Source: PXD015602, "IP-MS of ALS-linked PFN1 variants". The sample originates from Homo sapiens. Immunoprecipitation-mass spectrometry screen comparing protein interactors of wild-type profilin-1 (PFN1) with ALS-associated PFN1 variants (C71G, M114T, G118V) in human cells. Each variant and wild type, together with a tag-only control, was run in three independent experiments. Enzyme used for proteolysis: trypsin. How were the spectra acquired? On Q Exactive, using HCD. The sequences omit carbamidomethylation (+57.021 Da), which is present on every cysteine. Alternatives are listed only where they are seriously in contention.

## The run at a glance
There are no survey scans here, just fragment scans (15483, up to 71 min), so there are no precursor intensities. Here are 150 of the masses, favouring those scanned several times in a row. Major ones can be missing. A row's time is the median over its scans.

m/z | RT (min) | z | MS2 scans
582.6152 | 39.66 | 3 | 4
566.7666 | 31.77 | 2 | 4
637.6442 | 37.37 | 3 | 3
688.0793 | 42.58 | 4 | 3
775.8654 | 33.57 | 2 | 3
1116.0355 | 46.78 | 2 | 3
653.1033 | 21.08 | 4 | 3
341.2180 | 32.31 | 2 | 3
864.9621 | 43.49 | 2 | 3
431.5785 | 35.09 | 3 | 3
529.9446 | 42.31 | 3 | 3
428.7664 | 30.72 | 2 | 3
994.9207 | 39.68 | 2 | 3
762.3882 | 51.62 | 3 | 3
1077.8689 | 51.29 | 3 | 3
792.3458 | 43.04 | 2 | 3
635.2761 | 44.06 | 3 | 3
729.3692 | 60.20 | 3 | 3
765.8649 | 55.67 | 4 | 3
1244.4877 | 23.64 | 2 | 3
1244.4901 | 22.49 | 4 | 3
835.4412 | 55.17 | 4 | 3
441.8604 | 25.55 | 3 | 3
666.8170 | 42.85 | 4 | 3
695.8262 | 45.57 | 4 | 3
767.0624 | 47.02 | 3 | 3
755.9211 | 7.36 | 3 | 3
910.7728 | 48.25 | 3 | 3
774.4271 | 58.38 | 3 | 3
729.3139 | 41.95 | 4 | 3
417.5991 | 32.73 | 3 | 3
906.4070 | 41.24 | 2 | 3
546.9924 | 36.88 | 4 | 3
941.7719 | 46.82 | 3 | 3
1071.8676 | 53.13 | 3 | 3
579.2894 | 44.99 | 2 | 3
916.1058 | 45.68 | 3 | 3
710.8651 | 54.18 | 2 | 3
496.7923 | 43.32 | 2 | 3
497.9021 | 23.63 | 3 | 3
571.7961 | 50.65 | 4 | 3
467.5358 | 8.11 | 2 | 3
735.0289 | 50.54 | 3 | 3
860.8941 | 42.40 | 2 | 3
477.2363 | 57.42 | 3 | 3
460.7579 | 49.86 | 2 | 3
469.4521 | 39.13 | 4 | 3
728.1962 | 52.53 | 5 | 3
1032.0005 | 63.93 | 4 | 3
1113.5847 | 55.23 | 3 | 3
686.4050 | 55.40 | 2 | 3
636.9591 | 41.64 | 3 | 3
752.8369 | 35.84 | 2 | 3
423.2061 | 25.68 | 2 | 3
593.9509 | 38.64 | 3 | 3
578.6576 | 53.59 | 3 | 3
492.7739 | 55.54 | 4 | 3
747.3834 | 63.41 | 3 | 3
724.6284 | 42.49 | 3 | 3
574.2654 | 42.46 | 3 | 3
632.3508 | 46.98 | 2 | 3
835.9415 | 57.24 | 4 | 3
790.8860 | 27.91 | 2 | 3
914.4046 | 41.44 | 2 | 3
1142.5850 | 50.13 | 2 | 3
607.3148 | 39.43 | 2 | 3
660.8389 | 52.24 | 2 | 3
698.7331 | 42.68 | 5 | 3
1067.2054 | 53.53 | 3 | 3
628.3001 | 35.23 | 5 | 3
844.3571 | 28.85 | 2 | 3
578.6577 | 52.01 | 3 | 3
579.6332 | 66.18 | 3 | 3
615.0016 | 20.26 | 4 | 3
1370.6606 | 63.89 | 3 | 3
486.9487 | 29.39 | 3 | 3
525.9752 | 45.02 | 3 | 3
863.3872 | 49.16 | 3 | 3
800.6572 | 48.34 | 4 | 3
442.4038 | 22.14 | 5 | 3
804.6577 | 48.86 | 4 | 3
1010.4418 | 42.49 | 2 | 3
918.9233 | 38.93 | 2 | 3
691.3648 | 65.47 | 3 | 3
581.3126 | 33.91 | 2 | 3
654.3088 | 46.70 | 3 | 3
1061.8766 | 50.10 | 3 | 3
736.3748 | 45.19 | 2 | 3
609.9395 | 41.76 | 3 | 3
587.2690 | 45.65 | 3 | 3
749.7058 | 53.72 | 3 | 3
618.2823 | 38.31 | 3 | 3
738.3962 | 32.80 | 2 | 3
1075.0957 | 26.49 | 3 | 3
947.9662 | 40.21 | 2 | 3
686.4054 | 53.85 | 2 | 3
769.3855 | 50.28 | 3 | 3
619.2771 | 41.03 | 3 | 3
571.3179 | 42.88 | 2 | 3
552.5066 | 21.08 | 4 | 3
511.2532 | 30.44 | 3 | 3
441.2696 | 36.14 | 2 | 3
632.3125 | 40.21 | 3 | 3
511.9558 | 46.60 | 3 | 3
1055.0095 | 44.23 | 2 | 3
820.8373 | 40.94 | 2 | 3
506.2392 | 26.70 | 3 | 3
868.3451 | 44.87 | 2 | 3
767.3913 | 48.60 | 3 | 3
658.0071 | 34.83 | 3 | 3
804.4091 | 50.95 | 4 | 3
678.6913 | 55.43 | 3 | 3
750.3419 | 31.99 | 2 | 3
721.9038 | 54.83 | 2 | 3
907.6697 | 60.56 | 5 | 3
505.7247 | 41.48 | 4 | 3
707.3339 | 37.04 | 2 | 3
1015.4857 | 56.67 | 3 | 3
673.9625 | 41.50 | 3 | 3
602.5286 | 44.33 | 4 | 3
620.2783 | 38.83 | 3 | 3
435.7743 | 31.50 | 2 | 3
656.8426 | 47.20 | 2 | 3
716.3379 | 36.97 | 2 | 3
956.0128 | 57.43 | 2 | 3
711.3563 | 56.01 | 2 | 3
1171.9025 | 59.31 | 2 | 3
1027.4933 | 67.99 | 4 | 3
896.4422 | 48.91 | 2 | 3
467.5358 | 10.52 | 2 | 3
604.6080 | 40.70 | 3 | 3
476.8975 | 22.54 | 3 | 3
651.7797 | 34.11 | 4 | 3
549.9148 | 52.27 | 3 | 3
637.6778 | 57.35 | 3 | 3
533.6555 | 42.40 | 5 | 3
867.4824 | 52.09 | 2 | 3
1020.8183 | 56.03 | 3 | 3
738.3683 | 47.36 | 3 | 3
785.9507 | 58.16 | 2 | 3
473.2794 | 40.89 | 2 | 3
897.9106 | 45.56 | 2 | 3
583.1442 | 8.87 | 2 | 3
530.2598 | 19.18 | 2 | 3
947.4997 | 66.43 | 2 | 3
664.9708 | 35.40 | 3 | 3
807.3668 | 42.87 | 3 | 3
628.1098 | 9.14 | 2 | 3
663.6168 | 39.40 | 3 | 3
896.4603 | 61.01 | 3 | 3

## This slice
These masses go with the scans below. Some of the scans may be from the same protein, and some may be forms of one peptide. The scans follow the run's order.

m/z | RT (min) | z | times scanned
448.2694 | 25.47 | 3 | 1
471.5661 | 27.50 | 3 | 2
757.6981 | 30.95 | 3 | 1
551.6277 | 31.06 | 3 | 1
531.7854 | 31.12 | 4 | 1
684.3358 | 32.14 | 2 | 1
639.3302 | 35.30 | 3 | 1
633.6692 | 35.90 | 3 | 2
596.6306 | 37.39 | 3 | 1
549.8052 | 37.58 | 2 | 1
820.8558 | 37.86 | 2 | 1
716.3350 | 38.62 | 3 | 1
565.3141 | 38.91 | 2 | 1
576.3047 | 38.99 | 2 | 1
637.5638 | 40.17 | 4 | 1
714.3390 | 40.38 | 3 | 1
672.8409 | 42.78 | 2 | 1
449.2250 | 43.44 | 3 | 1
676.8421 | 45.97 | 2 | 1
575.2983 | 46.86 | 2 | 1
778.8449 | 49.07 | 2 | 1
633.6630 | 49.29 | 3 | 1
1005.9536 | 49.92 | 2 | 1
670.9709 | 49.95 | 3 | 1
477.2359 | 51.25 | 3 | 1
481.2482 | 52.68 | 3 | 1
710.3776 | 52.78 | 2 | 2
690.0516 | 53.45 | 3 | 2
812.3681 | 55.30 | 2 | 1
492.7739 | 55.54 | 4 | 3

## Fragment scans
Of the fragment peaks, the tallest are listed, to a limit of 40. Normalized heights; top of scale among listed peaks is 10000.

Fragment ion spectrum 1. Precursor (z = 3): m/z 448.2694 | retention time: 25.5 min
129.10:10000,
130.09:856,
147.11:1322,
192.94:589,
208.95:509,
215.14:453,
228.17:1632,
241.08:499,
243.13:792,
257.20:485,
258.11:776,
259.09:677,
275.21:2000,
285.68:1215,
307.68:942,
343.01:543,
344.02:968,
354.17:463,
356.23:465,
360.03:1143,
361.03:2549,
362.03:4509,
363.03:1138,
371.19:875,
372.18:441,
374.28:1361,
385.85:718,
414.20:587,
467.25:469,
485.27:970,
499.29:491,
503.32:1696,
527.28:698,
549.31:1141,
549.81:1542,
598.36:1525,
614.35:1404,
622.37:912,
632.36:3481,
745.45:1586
Fragment matches: y1-18 129.10, y1-17 130.09, y1 147.11, int EL-28 215.14, b2 228.17, int EE-18 241.08, int EL 243.13, y2-18 257.20, int QE 258.11, int EE 259.09, y2 275.21, y5-18(2+) 307.68, int LEE-18 354.17, b3 356.23, int QEL 371.19, int LEE 372.18, y3 374.28, b4 485.27, int KQEL 499.29, y4 503.32, y9-18(2+) 549.31, y9-18(2+) 13C 549.81, b5 598.36, y5-18 614.35, y10(2+) 622.37, y5 632.36, y6 745.45
Rank 1: VKQELLEEVKK
ID confidence: 0.99
Protein: Vasodilator-stimulated phosphoprotein (VASP, P50552)

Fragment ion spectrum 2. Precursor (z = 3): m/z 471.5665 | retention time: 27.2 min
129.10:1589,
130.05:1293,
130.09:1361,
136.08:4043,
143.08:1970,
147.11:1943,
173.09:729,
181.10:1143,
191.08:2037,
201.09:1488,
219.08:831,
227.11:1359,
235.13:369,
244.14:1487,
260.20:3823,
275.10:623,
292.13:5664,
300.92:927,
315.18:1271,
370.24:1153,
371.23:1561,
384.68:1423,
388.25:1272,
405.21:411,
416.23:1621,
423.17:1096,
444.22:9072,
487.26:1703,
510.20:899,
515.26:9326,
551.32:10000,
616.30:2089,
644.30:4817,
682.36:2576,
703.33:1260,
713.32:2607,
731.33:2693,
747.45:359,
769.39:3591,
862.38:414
Fragment matches: y1-18 129.10, y1-17 130.09, immonium Y 136.08, y1 147.11, int AE-28 173.09, int SM-28 191.08, int AE 201.09, int SM 219.08, b2-17 227.11, b2 244.14, y2 260.20, int YQ 292.13, b3 315.18, y3-18 370.24, y3-17 371.23, y3 388.25, int YQI 405.21, a4 416.23, int MYQ 423.17, b4 444.22, a5 487.26, int SMYQ 510.20, b5 515.26, y4 551.32, a6 616.30, b6 644.30, y5 682.36, a7 703.33, b7-18 713.32, b7 731.33, y6 769.39, b8 862.38
Rank 1: SRAEAESMYQIK
ID confidence: 0.99
Protein: Keratin, type II cytoskeletal 8 (KRT8, P05787) (or a close relative)

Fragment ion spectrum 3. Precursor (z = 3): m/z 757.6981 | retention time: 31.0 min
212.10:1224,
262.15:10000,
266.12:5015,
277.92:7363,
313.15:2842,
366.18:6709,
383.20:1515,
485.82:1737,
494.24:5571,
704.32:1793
Fragment matches: int PN 212.10, y2 262.15, int HQ 266.12, int PNT 313.15, b3 366.18, b4 494.24, y6 704.32
Rank 1: DLHQPNTIPGM[Oxidation]PLHPETDSR
ID confidence: 0.60
Competing matches: something else (prob. 0.40)
Protein: Mitogen-activated protein kinase kinase kinase 20 (MAP3K20, Q9NYL2), if the peptide is right

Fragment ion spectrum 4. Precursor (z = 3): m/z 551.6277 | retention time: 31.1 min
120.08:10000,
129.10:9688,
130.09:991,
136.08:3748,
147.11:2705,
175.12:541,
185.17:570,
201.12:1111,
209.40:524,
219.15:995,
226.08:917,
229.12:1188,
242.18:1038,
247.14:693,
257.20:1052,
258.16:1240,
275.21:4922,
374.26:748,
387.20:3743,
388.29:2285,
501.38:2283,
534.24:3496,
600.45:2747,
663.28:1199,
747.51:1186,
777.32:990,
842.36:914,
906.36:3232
Fragment matches: immonium F 120.08, y1-18 129.10, y1-17 130.09, y1 147.11, int FV-28 219.15, int IK 242.18, int FV 247.14, y2-18 257.20, b2 258.16, y2 275.21, y6(2+) 374.26, b3 387.20, y3 388.29, y4 501.38, b4 534.24, y5 600.45, b5 663.28, y6 747.51, b6 777.32, b7-64 842.36, b7 906.36
Rank 1: RTEM[Oxidation]ENEFVLIKK
ID confidence: 0.99
Protein: Keratin, type II cytoskeletal 8 (KRT8, P05787) (or a close relative)

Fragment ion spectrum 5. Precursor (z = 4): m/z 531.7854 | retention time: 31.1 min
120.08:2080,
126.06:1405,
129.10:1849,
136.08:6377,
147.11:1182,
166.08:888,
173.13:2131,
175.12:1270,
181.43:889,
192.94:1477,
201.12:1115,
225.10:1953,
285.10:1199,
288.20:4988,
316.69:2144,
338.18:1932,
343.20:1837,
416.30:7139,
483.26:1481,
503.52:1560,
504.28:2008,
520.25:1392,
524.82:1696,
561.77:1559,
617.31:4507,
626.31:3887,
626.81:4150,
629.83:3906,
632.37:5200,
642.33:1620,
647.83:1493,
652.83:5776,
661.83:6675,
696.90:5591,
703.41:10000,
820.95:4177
Fragment matches: y1-18 129.10, y1 147.11, a2 173.13, b2 201.12, int SH 225.10, int HM[Oxidation] 285.10, y5(2+) 316.69, b3 338.18, y6-18(2+) 343.20, y3 416.30, b11-18(2+) 617.31, b11(2+) 626.31, b11(2+) 13C 626.81, y5 632.37, b12-18(2+) 652.83, b12(2+) 661.83, y6 703.41
Rank 1: ISHM[Oxidation]PSRPELSAVATDLRK
ID confidence: 0.90
Protein: Rho-related GTP-binding protein RhoE (RND3, P61587)

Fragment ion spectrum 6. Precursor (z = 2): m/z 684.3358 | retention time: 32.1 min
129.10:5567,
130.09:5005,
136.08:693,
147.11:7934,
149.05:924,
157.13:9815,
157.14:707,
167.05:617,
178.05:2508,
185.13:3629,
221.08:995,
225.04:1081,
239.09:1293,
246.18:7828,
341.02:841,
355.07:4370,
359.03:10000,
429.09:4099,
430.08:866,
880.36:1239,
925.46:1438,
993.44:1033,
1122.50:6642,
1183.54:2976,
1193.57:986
Fragment matches: y1-18 129.10, y1-17 130.09, y1 147.11, a2 157.13, b2 185.13, y2 246.18, b8 880.36, y8 925.46, b9 993.44, b10 1122.50, y10 1183.54
Rank 1: ALEEANTELEVK + a sodium ion in place of a proton (+21.982 Da) (site open)
ID confidence: 0.90
Protein: Keratin, type I cytoskeletal 17 (KRT17, Q04695) (or a close relative)

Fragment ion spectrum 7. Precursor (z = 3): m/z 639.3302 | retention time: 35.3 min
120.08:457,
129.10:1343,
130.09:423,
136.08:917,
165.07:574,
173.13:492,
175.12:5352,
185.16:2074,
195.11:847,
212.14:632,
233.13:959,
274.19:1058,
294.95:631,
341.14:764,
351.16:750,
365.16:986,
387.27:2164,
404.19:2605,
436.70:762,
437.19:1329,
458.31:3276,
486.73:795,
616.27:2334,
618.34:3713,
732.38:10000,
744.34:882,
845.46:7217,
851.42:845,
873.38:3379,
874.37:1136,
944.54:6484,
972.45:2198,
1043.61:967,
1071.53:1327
Fragment matches: y1 175.12, b2-64 212.14, y2 274.19, int QPD 341.14, y3 387.27, b3 404.19, b7(2+) 437.19, y4 458.31, b8(2+) 486.73, b5 616.27, y5 618.34, y6 732.38, b6 744.34, y7 845.46, b7 873.38, y8 944.54, b8 972.45, y9 1043.61, b9 1071.53
Rank 1: KM[Oxidation]QPDQQ[Deamidated]VVINCAIVR
ID confidence: 0.85
Competing matches: KM[Oxidation]QPDQ[Deamidated]QVVINCAIVR (prob. 0.15)
Same sequence; the site is what is uncertain.
Protein: Vasodilator-stimulated phosphoprotein (VASP, P50552)

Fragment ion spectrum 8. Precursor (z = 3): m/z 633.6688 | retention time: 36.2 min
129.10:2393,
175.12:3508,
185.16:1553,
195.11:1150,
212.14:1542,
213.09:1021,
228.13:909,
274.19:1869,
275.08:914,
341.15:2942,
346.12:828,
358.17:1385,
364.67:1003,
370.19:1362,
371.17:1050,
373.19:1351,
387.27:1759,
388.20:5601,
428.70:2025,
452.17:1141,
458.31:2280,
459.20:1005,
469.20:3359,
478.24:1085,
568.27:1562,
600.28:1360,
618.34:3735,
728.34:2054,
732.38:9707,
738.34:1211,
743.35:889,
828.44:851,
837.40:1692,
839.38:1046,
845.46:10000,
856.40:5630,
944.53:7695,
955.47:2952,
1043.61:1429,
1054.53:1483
Compared with scan 7, this peptide measures about 16.98 Da lighter. Shared peaks include scan 7's y2, y3, y4, y5, y6, y7, y8 and y9. Shifted by that mass, divided by the ion's charge: that scan's b7 to 856.40, b7(2+) to 428.70, b8 to 955.47, b8(2+) to 478.24, b9 to 1054.53.
Fragment matches: y1 175.12, int PD 213.09, int QV 228.13, y2 274.19, int NC 275.08, int QPD 341.15, int NCA 346.12, b6(2+) 364.67, b3-18 370.19, b3-17 371.17, y3 387.27, b3 388.20, b7(2+) 428.70, y4 458.31, int INCA 459.20, int QPDQ 469.20, b8(2+) 478.24, int PDQQV 568.27, b5 600.28, y5 618.34, b6 728.34, y6 732.38, y7-17 828.44, b7-17 839.38, y7 845.46, b7 856.40, y8 944.53, b8 955.47, y9 1043.61, b9 1054.53
Rank 1: KMQPDQQVVINCAIVR
ID confidence: 0.99
Protein: Vasodilator-stimulated phosphoprotein (VASP, P50552)

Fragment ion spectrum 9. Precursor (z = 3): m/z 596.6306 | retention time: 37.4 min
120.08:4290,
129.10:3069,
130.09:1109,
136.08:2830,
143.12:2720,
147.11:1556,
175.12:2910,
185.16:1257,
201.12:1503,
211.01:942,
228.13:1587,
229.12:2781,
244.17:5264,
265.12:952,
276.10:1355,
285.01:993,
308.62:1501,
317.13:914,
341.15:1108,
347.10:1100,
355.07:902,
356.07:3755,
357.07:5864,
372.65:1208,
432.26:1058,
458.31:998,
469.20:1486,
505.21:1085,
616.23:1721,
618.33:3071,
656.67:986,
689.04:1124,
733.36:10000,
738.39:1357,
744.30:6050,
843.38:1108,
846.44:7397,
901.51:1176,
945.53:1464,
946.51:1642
Relative to scan 7, this peptide measures about 128.10 Da lighter. Recurring here: scan 7's y1, y4 and y5. Moved by the same mass: that scan's b3 to 276.10 (b2 here), b6 to 616.23 (b5 here).
Fragment matches: y1 175.12, b2 276.10, int QPD 341.15, int N[Deamidated]CA 347.10, y4 458.31, int QPDQ 469.20, b5 616.23, y5 618.33, y6 733.36, b6 744.30, b7 843.38, y7 846.44, y8 945.53
Rank 1: M[Oxidation]QPDQQVVIN[Deamidated]CAIVR
ID confidence: 0.99
Protein: Vasodilator-stimulated phosphoprotein (VASP, P50552)

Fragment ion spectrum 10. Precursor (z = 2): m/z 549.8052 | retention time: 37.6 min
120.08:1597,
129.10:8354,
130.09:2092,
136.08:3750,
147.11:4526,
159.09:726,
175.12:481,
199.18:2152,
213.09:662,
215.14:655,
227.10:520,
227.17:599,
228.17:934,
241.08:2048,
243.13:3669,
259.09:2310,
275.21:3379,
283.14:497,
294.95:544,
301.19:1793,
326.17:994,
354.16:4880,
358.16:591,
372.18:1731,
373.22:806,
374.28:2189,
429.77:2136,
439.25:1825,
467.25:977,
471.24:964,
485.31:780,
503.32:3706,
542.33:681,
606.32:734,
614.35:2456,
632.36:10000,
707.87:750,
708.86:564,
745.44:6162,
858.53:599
Compared with scan 1, the neutral mass is about 244.19 Da lighter. Shared peaks include scan 1's y1, y2, y3, y4, y5 and y6. Moved by the same mass: scan 1's b4 to 241.08 (b2 here), b5 to 354.16 (b3 here).
Fragment matches: y1-18 129.10, y1-17 130.09, y1 147.11, int LL-28 199.18, a2 213.09, int EL-28 215.14, int LL 227.17, int VK 228.17, b2 241.08, int EL 243.13, int EE 259.09, y2 275.21, a3 326.17, b3 354.16, int EEV 358.16, int LEE 372.18, y6(2+) 373.22, y3 374.28, y7(2+) 429.77, a4 439.25, b4 467.25, y4-18 485.31, y4 503.32, y5-18 614.35, y5 632.36, y6 745.44, y7 858.53
Rank 1: [Gln->pyro-Glu]-QELLEEVKK
ID confidence: 0.99
Protein: Vasodilator-stimulated phosphoprotein (VASP, P50552)

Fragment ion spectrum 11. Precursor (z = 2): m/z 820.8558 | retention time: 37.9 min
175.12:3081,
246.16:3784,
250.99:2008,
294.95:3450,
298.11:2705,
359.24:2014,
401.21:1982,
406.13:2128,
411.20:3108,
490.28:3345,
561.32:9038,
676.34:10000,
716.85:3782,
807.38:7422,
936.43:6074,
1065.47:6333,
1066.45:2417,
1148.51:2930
Fragment matches: y1 175.12, y2 246.16, b5-18 298.11, y3 359.24, int M[Oxidation]EE 406.13, b6-18 411.20, y4 490.28, y5 561.32, y6 676.34, y7 807.38, y8 936.43, y9 1065.47, y10-64 1148.51
Rank 1: SGGGGLM[Oxidation]EEMN[Deamidated]AMLAR
ID confidence: 0.99
Protein: Vasodilator-stimulated phosphoprotein (VASP, P50552)

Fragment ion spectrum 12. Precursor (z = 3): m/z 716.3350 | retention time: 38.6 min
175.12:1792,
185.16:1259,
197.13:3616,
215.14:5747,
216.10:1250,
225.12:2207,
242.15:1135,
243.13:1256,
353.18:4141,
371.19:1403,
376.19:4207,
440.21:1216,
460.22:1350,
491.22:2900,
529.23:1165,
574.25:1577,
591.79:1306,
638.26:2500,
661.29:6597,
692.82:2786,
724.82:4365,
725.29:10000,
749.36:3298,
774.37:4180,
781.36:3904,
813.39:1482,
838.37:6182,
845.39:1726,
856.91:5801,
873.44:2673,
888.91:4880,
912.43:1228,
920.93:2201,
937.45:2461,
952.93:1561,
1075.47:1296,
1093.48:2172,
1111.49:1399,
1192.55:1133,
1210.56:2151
Fragment matches: y1 175.12, a2 215.14, int QS 216.10, b2-18 225.12, int LQ 242.15, b2 243.13, b3-18 353.18, b3 371.19, y3 376.19, b4-18 440.21, y8-18(2+) 460.22, y4 491.22, y5-64 574.25, y5 638.26, y6-64 661.29, y13-64(2+) 692.82, y13(2+) 724.82, y6 725.29, y14-64(2+) 749.36, y7-64 774.37, y14(2+) 781.36, y15-64(2+) 813.39, y7 838.37, y15(2+) 845.39, y16-64(2+) 856.91, y8-64 873.44, y16(2+) 888.91, y17-64(2+) 920.93, y8 937.45, y17(2+) 952.93, b10-18 1093.48, b10 1111.49, b11-18 1192.55, b11 1210.56
Rank 1: ELQSQISDTSVVLSM[Oxidation]DNSR, carrying a sodium ion in place of a proton (+21.982 Da) at an undetermined site
ID confidence: 0.90
Protein: Keratin, type II cytoskeletal 8 (KRT8, P05787) (or a close relative)

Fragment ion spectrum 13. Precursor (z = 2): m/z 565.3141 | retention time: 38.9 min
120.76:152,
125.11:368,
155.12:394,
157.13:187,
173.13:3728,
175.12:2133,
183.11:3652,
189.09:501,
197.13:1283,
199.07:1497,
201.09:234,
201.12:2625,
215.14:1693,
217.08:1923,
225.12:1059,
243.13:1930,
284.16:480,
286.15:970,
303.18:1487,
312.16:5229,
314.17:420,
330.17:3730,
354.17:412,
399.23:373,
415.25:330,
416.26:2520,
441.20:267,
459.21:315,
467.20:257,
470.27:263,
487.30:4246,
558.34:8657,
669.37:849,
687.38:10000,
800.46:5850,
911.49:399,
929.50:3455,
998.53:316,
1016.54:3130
Fragment matches: a2 173.13, y1 175.12, b2-18 183.11, int SE-28 189.09, int SE-18 199.07, int EA 201.09, b2 201.12, int EL-28 215.14, int SE 217.08, int EL-18 225.12, int EL 243.13, y2-17 286.15, y2 303.18, b3-18 312.16, int LEA 314.17, b3 330.17, y3-17 399.23, y3 416.26, int SELE 459.21, y4-17 470.27, y4 487.30, y5 558.34, y6-18 669.37, y6 687.38, y7 800.46, y8-18 911.49, y8 929.50, y9-18 998.53, y9 1016.54
Rank 1: LSELEAALQR
ID confidence: 0.99
Protein: Keratin, type II cytoskeletal 8 (KRT8, P05787) (or a close relative)

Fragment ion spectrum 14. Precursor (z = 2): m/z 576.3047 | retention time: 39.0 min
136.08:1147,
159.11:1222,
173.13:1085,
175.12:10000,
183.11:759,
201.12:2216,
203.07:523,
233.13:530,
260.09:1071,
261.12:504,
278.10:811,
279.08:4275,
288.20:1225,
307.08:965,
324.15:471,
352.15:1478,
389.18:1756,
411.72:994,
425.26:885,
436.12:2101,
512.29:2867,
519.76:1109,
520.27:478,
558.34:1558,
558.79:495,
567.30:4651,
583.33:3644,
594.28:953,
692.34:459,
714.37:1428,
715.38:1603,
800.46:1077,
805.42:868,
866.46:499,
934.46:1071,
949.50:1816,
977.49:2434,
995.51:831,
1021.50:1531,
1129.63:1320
Compared with scan 13, the neutral mass is about 21.98 Da heavier. Recurring here: scan 13's b2, y1, y5 and y7. Moved by the same mass: scan 13's b3 to 352.15.
Fragment matches: a2 173.13, y1 175.12, b2-18 183.11, b2 201.12, a3 324.15, b3 352.15, y9(2+) 519.76, y5 558.34, parent-18(2+) 567.30, b5 594.28, y7 800.46, y8-17 934.46, a9 949.50, b9 977.49, y9-17 1021.50
Rank 1: LSELEAALQR, carrying a sodium ion in place of a proton (+21.982 Da) at an undetermined site
ID confidence: 0.90
Protein: Keratin, type II cytoskeletal 8 (KRT8, P05787) (or a close relative)

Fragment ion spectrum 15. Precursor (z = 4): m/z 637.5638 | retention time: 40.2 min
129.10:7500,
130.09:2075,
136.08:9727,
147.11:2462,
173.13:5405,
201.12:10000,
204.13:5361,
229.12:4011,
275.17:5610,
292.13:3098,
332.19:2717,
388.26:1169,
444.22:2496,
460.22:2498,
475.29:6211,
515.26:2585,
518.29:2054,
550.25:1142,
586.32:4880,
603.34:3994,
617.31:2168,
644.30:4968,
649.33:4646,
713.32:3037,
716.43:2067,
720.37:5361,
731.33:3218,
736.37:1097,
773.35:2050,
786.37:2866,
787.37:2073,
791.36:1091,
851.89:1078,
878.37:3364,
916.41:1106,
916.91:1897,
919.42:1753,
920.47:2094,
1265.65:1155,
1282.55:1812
Compared with scan 2, the neutral mass is about 1134.55 Da heavier. The peaks in common include scan 2's b4, b5, b6, b7 and y1.
Fragment matches: y1-18 129.10, y1-17 130.09, immonium Y 136.08, y1 147.11, int SL-28 173.13, int SL 201.12, y2 204.13, y3 275.17, int YQ 292.13, y4 388.26, b4 444.22, y5 475.29, b5 515.26, int KYEE 550.25, y6-17 586.32, y6 603.34, b6 644.30, b7-18 713.32, y7 716.43, b7 731.33, b13(2+) 787.37, b14(2+) 851.89, b8 878.37, b15(2+) 916.41, b15(2+) 13C 916.91
Rank 1: SRAEAESM[Oxidation]YQIKYEELQSLAGK
ID confidence: 0.99
Protein: Keratin, type II cytoskeletal 8 (KRT8, P05787) (or a close relative)

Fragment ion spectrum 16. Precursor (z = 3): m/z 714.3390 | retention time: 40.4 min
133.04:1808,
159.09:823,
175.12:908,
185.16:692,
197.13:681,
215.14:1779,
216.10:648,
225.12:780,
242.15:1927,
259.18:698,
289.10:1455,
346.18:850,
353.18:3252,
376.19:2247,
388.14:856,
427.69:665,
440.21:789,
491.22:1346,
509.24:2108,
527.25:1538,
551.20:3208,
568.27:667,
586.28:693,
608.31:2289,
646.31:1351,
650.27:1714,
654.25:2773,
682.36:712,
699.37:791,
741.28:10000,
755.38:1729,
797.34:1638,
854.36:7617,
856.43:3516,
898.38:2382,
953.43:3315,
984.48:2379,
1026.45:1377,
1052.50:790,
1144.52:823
Against scan 12, the neutral mass is about 5.99 Da lighter. Recurring here: scan 12's y1, y3 and y4.
Fragment matches: y1 175.12, a2 215.14, int QS 216.10, b2-18 225.12, int LQ 242.15, b3-18 353.18, y3 376.19, y7(2+) 427.69, b4-18 440.21, y4 491.22, b5-18 568.27, b5 586.28, y5 654.25, b6 699.37, y6 741.28, y7 854.36, y8 953.43, y9 1052.50
Rank 1: ELQSQISDTSVVLSM[Dioxidation]DNSR
ID confidence: 0.90
Protein: Keratin, type II cytoskeletal 8 (KRT8, P05787) (or a close relative)

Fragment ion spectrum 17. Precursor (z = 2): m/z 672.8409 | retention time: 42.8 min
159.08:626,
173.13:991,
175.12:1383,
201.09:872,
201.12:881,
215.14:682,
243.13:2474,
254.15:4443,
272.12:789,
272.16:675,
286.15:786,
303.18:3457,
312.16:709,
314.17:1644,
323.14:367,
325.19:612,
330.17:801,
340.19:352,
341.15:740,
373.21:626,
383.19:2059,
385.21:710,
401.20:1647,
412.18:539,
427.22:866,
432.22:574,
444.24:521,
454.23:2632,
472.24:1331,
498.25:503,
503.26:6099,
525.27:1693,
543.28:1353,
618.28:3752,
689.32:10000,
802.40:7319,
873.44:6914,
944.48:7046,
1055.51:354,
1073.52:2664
Fragment matches: b2 159.08, int SL-28 173.13, y1 175.12, int EA 201.09, int SL 201.12, int LE-28 215.14, int LE 243.13, b3-18 254.15, int EAA 272.12, b3 272.16, y2-17 286.15, y2 303.18, int SLE-18 312.16, int LEA 314.17, int SLE 330.17, a4 373.21, b4-18 383.19, int LEAA 385.21, b4 401.20, y3 432.22, a5 444.24, b5-18 454.23, b5 472.24, y4 503.26, b6-18 525.27, b6 543.28, y5 618.28, y6 689.32, y7 802.40, y8 873.44, y9 944.48, y10-18 1055.51, y10 1073.52
Rank 1: ASLEAAIADAEQR
ID confidence: 0.99
Protein: Keratin, type II cytoskeletal 8 (KRT8, P05787) (or a close relative)

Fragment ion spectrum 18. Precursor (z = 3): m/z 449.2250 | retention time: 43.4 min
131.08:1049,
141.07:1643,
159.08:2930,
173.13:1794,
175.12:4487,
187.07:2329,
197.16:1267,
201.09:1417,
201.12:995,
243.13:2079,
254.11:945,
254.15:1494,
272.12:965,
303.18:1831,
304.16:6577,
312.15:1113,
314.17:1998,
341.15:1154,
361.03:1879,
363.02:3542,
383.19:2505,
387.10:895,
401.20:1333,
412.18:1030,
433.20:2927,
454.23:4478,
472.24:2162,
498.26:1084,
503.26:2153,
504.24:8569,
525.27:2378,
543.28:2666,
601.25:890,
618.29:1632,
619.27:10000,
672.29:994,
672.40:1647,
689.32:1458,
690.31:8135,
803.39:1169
Relative to scan 17, the neutral mass is about 0.99 Da heavier. Shared peaks include that scan's b2, b4, b5, b6 and y1. Shifted by that mass: scan 17's y2 to 304.16, y3 to 433.20, y4 to 504.24, y5 to 619.27, y6 to 690.31.
Fragment matches: a2 131.08, b2-18 141.07, b2 159.08, int SL-28 173.13, y1 175.12, int AD 187.07, int EA 201.09, int SL 201.12, int LE 243.13, int EAA-18 254.11, b3-18 254.15, int EAA 272.12, y2 304.16, int LEA 314.17, b4-18 383.19, b4 401.20, y3 433.20, b5-18 454.23, b5 472.24, y4 504.24, b6-18 525.27, b6 543.28, y5-18 601.25, y5 619.27, y6-18 672.29, y6 690.31, y7 803.39
Rank 1: ASLEAAIADAEQ[Deamidated]R
ID confidence: 0.98
Protein: Keratin, type II cytoskeletal 8 (KRT8, P05787) (or a close relative)

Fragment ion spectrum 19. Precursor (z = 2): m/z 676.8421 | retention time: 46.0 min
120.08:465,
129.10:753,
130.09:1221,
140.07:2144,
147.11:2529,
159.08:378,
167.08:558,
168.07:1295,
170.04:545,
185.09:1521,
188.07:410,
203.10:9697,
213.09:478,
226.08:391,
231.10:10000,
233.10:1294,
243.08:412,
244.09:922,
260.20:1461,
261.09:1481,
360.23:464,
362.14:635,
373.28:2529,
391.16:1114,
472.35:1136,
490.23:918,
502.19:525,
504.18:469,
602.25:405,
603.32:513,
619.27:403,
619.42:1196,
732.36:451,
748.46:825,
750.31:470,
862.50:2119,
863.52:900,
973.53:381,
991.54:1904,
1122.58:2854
Fragment matches: immonium F 120.08, y1-18 129.10, y1-17 130.09, y1 147.11, a2 203.10, b2-18 213.09, int EN-18 226.08, b2 231.10, int EM-28 233.10, int EM-18 243.08, int EN 244.09, y2 260.20, int EM 261.09, int FVL 360.23, b3 362.14, y3 373.28, int NEF 391.16, y4 472.35, int NEFV 490.23, int EMEN 504.18, y5 619.42, y6 748.46, y7 862.50, y8-18 973.53, y8 991.54, y9 1122.58
Rank 1: TEMENEFVLIK
ID confidence: 0.99
Protein: Keratin, type II cytoskeletal 8 (KRT8, P05787) (or a close relative)

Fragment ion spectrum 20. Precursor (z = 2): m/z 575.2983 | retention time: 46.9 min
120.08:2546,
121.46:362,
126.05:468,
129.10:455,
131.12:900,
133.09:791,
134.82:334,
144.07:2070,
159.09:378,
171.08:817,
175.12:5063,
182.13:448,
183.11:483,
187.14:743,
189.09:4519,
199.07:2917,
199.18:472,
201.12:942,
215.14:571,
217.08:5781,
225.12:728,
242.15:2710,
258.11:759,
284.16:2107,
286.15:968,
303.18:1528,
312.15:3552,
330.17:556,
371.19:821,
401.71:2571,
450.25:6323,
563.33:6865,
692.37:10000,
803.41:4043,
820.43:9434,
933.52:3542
Fragment matches: immonium F 120.08, y1 175.12, int TL-28 187.14, a2 189.09, b2-18 199.07, int TL 215.14, b2 217.08, int LQ 242.15, int QE 258.11, y2-17 286.15, y2 303.18, b3-18 312.15, b3 330.17, int LQE 371.19, y6-18(2+) 401.71, y3 450.25, y4 563.33, y5 692.37, y6-17 803.41, y6 820.43, y7 933.52
Rank 1: DTLQEIFQR
ID confidence: 0.99
Protein: Josephin-1 (JOSD1, Q15040)

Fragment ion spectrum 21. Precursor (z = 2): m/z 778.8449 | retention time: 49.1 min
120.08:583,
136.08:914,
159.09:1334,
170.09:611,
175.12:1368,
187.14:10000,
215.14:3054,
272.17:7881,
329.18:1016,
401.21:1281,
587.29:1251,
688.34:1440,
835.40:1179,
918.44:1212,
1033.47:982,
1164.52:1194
Fragment matches: immonium F 120.08, immonium W 159.09, y1 175.12, a2 187.14, b2 215.14, y2 272.17, b3 329.18, y3 401.21, y4 587.29, y5 688.34, y6 835.40, y7-64 918.44, y8-64 1033.47, y9-64 1164.52
Rank 1: TLNMDM[Oxidation]FTWEPR
ID confidence: 0.55
Competing matches: TLNM[Oxidation]DMFTWEPR (prob. 0.40)
Same sequence; the site is what is uncertain.
Protein: EGF-like repeat and discoidin I-like domain-containing protein 3 (EDIL3, O43854)

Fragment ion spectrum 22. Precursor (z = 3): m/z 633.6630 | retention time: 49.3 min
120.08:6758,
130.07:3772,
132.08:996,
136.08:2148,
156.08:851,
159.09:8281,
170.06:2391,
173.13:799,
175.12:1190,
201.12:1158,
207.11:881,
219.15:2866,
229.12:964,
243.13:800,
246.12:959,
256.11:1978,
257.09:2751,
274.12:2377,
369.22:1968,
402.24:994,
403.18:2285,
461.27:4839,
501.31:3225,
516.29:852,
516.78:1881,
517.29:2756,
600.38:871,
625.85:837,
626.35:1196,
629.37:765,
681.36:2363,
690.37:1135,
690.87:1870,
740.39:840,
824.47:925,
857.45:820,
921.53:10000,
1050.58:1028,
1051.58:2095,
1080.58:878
Fragment matches: immonium F 120.08, immonium W 159.09, int SL-28 173.13, y1 175.12, int SL 201.12, int VE 229.12, int LE 243.13, a2 246.12, b2-18 256.11, b2 274.12, y6(2+) 369.22, y3 402.24, b3-18 403.18, y8(2+) 461.27, y4 501.31, y9-18(2+) 516.78, y5 600.38, y11(2+) 625.85, y11(2+) 13C 626.35, y12-18(2+) 681.36, y12(2+) 690.37, y12(2+) 13C 690.87, y7 824.47, y8 921.53, y9 1050.58
Rank 1: WSFVESLEPSHVVQVR
ID confidence: 0.99
Protein: Large ribosomal subunit protein mL45 (MRPL45, Q9BRJ2)

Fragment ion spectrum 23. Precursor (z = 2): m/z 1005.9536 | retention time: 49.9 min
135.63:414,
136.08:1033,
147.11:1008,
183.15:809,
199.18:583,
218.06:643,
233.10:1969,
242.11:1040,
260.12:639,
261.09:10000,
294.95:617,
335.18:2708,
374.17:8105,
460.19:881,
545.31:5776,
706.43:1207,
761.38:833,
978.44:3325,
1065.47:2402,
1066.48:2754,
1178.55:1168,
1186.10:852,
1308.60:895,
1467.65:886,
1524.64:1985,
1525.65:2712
Fragment matches: y1 147.11, int GC 218.06, a2 233.10, b2 261.09, y3 335.18, b3 374.17, int LGCE 460.19, y5 545.31, y7 761.38, y9 978.44, y10 1065.47, y10 13C 1066.48, y11 1178.55, y13 1467.65, y14 1524.64
Rank 1: MELLGCELSGCSEPLGMK
ID confidence: 0.99
Protein: EGF-like repeat and discoidin I-like domain-containing protein 3 (EDIL3, O43854)

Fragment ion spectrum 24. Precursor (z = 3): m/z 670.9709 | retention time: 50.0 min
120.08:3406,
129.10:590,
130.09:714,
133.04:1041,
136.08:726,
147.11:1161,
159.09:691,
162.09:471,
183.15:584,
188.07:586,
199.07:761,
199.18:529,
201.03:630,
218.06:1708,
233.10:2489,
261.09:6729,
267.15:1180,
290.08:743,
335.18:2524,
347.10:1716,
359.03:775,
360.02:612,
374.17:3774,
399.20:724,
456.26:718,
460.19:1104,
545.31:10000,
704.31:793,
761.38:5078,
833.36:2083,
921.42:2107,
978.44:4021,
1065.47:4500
Same neutral mass as scan 23, in a different charge state and at about the same time. Shared peaks include that scan's b2, b3, y1, y3, y5, y7, y9 and y10.
Fragment matches: y1-18 129.10, y1-17 130.09, immonium C(cam) 133.04, y1 147.11, int GC 218.06, a2 233.10, b2 261.09, int CE 290.08, y3 335.18, int GCE 347.10, b3 374.17, int PLGM 399.20, int LGCE 460.19, y5 545.31, b6 704.31, y7 761.38, b7 833.36, y8 921.42, y9 978.44, y10 1065.47
Rank 1: MELLGCELSGCSEPLGMK
ID confidence: 0.99
Protein: EGF-like repeat and discoidin I-like domain-containing protein 3 (EDIL3, O43854)

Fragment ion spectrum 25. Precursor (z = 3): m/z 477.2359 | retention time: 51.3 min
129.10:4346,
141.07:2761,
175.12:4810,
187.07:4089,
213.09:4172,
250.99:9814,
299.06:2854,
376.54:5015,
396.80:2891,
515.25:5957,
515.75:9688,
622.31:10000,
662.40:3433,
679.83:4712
Fragment matches: y1 175.12, b2 187.07, y8(2+) 515.25, y10(2+) 622.31, y5 662.40, y11(2+) 679.83
Rank 1: ADTLTDEINFLR + a sodium ion in place of a proton (+21.982 Da) (site open)
ID confidence: 0.40
Competing matches: something else (prob. 0.60)
Protein: Keratin, type II cytoskeletal 6A (KRT6A, P02538) (or a close relative), if the peptide is right

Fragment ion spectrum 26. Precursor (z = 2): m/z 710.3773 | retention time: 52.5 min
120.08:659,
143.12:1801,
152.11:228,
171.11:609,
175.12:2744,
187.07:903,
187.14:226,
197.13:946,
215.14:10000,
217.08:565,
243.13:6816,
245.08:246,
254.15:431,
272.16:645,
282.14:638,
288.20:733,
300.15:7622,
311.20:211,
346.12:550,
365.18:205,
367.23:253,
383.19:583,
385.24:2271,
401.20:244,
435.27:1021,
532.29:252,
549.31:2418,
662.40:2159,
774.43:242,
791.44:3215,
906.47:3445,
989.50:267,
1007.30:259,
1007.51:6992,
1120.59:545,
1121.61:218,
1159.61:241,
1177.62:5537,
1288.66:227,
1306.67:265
Fragment matches: immonium F 120.08, int GL-28 143.12, int GL 171.11, y1 175.12, int EG 187.07, a2 215.14, int TD 217.08, b2 243.13, int DE 245.08, a3 272.16, b3-18 282.14, y2 288.20, b3 300.15, int TDE 346.12, int EGLT 401.20, y3 435.27, y4-17 532.29, y4 549.31, y5 662.40, y6 791.44, y7 906.47, y8-18 989.50, y8 1007.51, y9 1120.59, y10-18 1159.61, y10 1177.62, y11-18 1288.66, y11 1306.67
Rank 1: LEGLTDEINFLR
ID confidence: 0.99
Protein: Keratin, type II cytoskeletal 8 (KRT8, P05787) (or a close relative)

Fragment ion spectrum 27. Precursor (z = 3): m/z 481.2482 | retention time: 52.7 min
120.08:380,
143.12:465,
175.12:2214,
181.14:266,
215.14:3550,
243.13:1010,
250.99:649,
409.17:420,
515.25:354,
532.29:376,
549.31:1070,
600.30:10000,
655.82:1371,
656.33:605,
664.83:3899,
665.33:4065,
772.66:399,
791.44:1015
Compared with scan 26, the neutral mass is about 21.98 Da heavier. Recurring here: that scan's b2, y1, y4 and y6.
Fragment matches: immonium F 120.08, y1 175.12, a2 215.14, b2 243.13, int GLTD[Cation:Na] 409.17, y8(2+) 515.25, y4-17 532.29, y4 549.31, y10(2+) 600.30, y11-18(2+) 655.82, y11(2+) 664.83, y11(2+) 13C 665.33, y6 791.44
Rank 1: LEGLTDEINFLR plus a sodium ion in place of a proton (+21.982 Da), site not determined
ID confidence: 0.90
Protein: Keratin, type II cytoskeletal 8 (KRT8, P05787) (or a close relative)

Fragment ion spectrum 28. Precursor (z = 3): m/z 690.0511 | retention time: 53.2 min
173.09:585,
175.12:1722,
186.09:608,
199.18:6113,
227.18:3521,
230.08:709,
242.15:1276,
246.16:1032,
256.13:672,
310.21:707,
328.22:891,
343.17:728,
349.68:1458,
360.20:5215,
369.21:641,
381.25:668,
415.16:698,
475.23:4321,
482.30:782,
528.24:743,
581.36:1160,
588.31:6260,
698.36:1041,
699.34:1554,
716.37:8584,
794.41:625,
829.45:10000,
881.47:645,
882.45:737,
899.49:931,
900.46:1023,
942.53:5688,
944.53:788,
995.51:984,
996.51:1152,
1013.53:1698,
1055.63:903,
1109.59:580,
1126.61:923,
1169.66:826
Fragment matches: int TA 173.09, y1 175.12, int NA 186.09, a2 199.18, b2 227.18, int DN 230.08, int LQ 242.15, y2 246.16, b3-18 310.21, b3 328.22, y3-17 343.17, y6-18(2+) 349.68, y3 360.20, b4-18 381.25, int DNAN 415.16, y4 475.23, b5-18 482.30, b6-18 581.36, y5 588.31, y6-18 698.36, y6-17 699.34, y6 716.37, y7 829.45, b9-18 881.47, b9-17 882.45, b9 899.49, y8 942.53, b10-18 995.51, b10-18 13C 996.51, b10 1013.53, y9 1055.63, b11-17 1109.59, b11 1126.61, y10 1169.66
Rank 1: ILTATVDNANILLQIDNAR
ID confidence: 0.99
Protein: Keratin, type I cytoskeletal 17 (KRT17, Q04695) (or a close relative)

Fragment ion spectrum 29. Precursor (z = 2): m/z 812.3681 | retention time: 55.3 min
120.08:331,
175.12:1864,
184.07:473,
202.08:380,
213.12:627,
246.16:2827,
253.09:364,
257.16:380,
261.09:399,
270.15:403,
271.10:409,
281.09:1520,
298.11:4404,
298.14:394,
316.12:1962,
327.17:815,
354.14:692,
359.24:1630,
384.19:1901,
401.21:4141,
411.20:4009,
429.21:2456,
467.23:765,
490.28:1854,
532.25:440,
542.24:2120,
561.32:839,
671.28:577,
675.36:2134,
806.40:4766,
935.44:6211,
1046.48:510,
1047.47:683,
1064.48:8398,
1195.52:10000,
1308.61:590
Relative to scan 11, this peptide measures about 16.98 Da lighter. Shared peaks include that scan's y1, y2, y3, y4 and y5.
Fragment matches: y1 175.12, b3-18 184.07, b3 202.08, y2 246.16, int ME 261.09, b5-18 298.11, b5 316.12, y3 359.24, a6 401.21, b6-18 411.20, b6 429.21, y4 490.28, b7-18 542.24, y5 561.32, b8-18 671.28, y6 675.36, y7 806.40, y8 935.44, y9-18 1046.48, y9-17 1047.47, y9 1064.48, y10 1195.52, y11 1308.61
Rank 1: SGGGGLMEEMNAMLAR
ID confidence: 0.99
Protein: Vasodilator-stimulated phosphoprotein (VASP, P50552)

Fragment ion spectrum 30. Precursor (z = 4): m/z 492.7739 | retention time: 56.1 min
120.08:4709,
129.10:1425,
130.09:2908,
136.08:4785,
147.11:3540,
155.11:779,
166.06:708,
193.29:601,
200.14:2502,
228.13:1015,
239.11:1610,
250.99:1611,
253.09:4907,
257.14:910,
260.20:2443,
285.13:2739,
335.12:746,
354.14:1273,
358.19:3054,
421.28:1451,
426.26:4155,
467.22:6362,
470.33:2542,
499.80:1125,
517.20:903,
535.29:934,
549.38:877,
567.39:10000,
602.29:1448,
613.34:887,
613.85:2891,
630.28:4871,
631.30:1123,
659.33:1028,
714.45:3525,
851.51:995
Fragment matches: immonium F 120.08, y1-18 129.10, y1-17 130.09, immonium Y 136.08, y1 147.11, int IN-28 200.14, int IN 228.13, int TH 239.11, int HD 253.09, int FH-28 257.14, y2 260.20, int FH 285.13, int THD 354.14, int PPLI 421.28, y7(2+) 426.26, b4 467.22, y4 470.33, y8(2+) 499.80, int THDY 517.20, y5 567.39, a5 602.29, b5 630.28, y6 714.45, y7 851.51
Rank 1: LTHDYINLFHFPPLIK
ID confidence: 0.99
Protein: Mitogen-activated protein kinase kinase kinase 20 (MAP3K20, Q9NYL2)

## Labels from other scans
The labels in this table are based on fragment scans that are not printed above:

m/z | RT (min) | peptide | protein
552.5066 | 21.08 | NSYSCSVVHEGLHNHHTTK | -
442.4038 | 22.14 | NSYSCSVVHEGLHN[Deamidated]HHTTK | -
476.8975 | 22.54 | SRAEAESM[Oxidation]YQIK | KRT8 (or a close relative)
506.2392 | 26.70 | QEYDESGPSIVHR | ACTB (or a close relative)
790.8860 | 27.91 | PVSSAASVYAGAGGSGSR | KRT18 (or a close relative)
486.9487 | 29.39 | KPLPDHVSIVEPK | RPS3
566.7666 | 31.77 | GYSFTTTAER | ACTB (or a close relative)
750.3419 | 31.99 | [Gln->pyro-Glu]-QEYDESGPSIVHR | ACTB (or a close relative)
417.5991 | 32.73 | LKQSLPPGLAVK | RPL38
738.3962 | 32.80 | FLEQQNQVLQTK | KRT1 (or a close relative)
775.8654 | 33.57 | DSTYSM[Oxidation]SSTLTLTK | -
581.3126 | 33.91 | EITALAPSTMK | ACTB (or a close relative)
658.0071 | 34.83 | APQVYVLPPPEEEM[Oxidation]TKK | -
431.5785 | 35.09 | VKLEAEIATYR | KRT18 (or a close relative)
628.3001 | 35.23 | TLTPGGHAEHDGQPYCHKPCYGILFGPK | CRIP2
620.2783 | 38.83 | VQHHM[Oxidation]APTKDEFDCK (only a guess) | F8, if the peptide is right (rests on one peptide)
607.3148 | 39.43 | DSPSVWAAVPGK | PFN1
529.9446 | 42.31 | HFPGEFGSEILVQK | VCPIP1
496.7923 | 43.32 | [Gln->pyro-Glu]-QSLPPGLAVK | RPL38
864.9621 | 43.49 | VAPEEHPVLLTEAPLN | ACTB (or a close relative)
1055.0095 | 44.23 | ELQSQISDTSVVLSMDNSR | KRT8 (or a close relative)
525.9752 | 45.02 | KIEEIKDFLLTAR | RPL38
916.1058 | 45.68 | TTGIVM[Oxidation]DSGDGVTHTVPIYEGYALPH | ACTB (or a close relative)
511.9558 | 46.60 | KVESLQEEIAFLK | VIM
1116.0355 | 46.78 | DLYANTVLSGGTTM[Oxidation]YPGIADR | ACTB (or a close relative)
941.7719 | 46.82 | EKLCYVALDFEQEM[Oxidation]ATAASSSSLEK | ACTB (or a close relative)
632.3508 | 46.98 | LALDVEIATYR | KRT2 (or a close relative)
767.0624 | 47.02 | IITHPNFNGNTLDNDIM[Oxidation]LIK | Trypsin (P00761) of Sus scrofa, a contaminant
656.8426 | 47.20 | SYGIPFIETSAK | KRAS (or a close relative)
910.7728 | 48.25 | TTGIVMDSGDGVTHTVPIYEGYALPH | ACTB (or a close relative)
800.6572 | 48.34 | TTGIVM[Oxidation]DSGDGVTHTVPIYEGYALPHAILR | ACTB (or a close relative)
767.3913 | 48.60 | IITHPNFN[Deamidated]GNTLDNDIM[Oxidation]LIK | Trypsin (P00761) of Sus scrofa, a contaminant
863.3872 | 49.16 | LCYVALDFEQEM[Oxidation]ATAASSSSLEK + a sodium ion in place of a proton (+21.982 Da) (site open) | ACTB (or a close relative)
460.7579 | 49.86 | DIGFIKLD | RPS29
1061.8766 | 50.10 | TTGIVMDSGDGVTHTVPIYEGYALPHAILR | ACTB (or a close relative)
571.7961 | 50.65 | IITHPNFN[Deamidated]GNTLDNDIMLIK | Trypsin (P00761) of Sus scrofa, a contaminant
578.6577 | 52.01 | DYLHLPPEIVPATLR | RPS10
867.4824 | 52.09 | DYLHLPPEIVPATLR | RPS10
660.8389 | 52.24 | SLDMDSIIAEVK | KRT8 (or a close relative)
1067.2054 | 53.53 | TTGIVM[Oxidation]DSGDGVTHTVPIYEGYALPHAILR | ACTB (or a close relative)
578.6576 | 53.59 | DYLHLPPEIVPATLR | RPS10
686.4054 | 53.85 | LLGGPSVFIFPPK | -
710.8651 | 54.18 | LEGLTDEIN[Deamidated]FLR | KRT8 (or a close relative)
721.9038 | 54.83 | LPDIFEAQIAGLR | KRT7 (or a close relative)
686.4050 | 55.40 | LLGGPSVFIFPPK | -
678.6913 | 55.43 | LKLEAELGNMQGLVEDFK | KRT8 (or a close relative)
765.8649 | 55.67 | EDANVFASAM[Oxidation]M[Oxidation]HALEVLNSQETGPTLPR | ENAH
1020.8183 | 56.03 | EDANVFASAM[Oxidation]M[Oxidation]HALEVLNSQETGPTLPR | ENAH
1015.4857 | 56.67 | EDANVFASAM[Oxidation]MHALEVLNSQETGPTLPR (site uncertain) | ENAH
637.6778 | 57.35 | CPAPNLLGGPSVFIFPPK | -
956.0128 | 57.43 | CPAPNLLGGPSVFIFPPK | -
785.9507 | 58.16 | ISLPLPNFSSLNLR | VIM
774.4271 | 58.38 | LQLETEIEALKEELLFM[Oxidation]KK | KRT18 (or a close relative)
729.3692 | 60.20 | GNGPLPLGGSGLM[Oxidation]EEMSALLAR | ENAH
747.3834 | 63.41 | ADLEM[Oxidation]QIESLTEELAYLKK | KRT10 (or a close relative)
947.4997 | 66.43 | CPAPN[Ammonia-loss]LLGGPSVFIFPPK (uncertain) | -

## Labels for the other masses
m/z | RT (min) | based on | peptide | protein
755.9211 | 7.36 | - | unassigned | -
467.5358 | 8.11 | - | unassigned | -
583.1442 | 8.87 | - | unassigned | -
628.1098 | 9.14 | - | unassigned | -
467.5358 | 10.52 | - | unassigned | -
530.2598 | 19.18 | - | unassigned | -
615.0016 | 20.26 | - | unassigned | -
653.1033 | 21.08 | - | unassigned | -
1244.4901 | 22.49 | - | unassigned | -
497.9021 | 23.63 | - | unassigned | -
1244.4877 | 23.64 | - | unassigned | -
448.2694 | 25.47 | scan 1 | VKQELLEEVKK | VASP
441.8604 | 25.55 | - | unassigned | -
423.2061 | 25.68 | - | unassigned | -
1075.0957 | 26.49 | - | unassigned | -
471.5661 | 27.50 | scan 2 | SRAEAESMYQIK | KRT8 (or a close relative)
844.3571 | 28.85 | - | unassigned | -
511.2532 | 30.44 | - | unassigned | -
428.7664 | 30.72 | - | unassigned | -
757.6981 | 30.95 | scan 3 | DLHQPNTIPGM[Oxidation]PLHPETDSR (uncertain) | MAP3K20, if the peptide is right
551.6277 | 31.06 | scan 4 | RTEM[Oxidation]ENEFVLIKK | KRT8 (or a close relative)
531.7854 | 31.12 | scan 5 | ISHM[Oxidation]PSRPELSAVATDLRK | RND3
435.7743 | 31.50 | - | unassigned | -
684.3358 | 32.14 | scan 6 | ALEEANTELEVK with a sodium ion in place of a proton (+21.982 Da); the site is not settled | KRT17 (or a close relative)
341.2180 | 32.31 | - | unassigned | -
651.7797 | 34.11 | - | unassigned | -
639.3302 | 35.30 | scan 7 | KM[Oxidation]QPDQQ[Deamidated]VVINCAIVR (site uncertain) | VASP
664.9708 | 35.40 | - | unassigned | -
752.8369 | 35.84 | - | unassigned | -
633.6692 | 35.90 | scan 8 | KMQPDQQVVINCAIVR | VASP
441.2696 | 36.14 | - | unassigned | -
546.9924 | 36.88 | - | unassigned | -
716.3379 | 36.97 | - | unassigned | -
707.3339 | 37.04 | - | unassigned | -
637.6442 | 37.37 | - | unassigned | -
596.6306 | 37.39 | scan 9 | M[Oxidation]QPDQQVVIN[Deamidated]CAIVR | VASP
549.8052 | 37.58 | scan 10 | [Gln->pyro-Glu]-QELLEEVKK | VASP
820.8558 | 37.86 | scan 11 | SGGGGLM[Oxidation]EEMN[Deamidated]AMLAR | VASP
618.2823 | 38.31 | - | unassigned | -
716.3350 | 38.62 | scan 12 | ELQSQISDTSVVLSM[Oxidation]DNSR with a sodium ion in place of a proton (+21.982 Da); the site is not settled | KRT8 (or a close relative)
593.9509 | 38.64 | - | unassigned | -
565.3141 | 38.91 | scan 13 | LSELEAALQR | KRT8 (or a close relative)
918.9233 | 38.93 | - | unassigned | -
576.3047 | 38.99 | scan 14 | LSELEAALQR and a sodium ion in place of a proton (+21.982 Da), position not fixed by the fragments | KRT8 (or a close relative)
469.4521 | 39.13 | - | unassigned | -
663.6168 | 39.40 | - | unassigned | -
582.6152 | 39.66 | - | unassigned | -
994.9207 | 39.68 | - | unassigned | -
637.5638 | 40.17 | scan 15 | SRAEAESM[Oxidation]YQIKYEELQSLAGK | KRT8 (or a close relative)
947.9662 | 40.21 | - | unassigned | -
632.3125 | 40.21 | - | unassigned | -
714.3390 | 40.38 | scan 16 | ELQSQISDTSVVLSM[Dioxidation]DNSR | KRT8 (or a close relative)
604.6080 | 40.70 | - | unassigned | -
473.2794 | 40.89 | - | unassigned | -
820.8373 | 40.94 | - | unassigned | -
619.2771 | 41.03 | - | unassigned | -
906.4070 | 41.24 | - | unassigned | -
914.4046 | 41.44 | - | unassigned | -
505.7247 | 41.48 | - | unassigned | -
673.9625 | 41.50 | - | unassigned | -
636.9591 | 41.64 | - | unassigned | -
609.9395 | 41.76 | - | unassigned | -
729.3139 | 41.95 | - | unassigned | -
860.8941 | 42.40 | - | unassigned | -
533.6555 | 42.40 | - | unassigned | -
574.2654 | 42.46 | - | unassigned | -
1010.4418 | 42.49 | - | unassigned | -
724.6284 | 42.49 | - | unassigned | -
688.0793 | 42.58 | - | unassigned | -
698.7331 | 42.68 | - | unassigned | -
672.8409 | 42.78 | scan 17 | ASLEAAIADAEQR | KRT8 (or a close relative)
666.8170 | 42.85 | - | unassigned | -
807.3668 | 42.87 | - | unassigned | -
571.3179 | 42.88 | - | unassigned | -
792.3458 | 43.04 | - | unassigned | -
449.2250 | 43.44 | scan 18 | ASLEAAIADAEQ[Deamidated]R | KRT8 (or a close relative)
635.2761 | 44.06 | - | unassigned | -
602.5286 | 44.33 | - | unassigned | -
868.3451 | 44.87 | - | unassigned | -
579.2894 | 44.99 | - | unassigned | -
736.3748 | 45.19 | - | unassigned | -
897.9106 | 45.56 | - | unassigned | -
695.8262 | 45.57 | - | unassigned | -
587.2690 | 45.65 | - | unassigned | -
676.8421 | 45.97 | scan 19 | TEMENEFVLIK | KRT8 (or a close relative)
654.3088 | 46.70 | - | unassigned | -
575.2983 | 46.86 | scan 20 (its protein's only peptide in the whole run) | DTLQEIFQR | JOSD1 (rests on one peptide)
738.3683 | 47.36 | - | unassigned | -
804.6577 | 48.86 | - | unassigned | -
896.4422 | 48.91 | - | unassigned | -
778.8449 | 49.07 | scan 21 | TLNMDM[Oxidation]FTWEPR (site uncertain) | EDIL3
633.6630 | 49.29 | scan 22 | WSFVESLEPSHVVQVR | MRPL45
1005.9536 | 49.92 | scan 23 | MELLGCELSGCSEPLGMK | EDIL3
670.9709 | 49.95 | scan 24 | MELLGCELSGCSEPLGMK | EDIL3
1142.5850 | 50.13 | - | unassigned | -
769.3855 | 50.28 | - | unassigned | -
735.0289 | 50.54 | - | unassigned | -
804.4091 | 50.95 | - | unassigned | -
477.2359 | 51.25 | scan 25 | ADTLTDEINFLR plus a sodium ion in place of a proton (+21.982 Da), site not determined (only a guess) | KRT6A (or a close relative), if the peptide is right
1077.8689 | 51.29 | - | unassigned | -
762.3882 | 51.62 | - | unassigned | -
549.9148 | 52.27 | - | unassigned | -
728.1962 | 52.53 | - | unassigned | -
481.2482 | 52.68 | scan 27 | LEGLTDEINFLR and a sodium ion in place of a proton (+21.982 Da), position not fixed by the fragments | KRT8 (or a close relative)
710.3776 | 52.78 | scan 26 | LEGLTDEINFLR | KRT8 (or a close relative)
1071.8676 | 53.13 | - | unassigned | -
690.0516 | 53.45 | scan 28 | ILTATVDNANILLQIDNAR | KRT17 (or a close relative)
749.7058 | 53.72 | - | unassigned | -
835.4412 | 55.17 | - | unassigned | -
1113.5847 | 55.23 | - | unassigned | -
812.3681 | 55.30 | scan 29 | SGGGGLMEEMNAMLAR | VASP
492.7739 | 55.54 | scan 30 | LTHDYINLFHFPPLIK | MAP3K20
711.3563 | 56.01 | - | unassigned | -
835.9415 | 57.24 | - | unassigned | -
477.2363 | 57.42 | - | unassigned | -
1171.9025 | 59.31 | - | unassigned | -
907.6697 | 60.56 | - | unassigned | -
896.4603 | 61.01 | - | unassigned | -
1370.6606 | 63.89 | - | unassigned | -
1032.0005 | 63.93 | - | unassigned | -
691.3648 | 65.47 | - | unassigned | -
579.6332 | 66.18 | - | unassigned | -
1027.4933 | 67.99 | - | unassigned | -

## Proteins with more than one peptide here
- Scans 1, 7, 8, 9, 10, 11 and 29: 5 peptides of Vasodilator-stimulated phosphoprotein (VASP, P50552). These scans cover residues 53-68, 258-273 and 347-357 of its 380 residues.
- Scans 2, 4, 12, 13, 14, 15, 16, 17, 18, 19, 26 and 27: 8 peptides of Keratin, type II cytoskeletal 8 (KRT8, P05787). These scans cover residues 186-198, 214-225, 234-252, 274-295, 329-341 and 353-362 of its 483 residues. 1 of the peptides could also come from a close relative.
- Scans 6 and 28: 2 peptides of Keratin, type I cytoskeletal 17 (KRT17, Q04695). These scans cover residues 104-115 and 145-163 of its 432 residues.
- Scans 21, 23 and 24: 2 peptides of EGF-like repeat and discoidin I-like domain-containing protein 3 (EDIL3, O43854). These scans cover residues 309-326 and 343-354 of its 480 residues.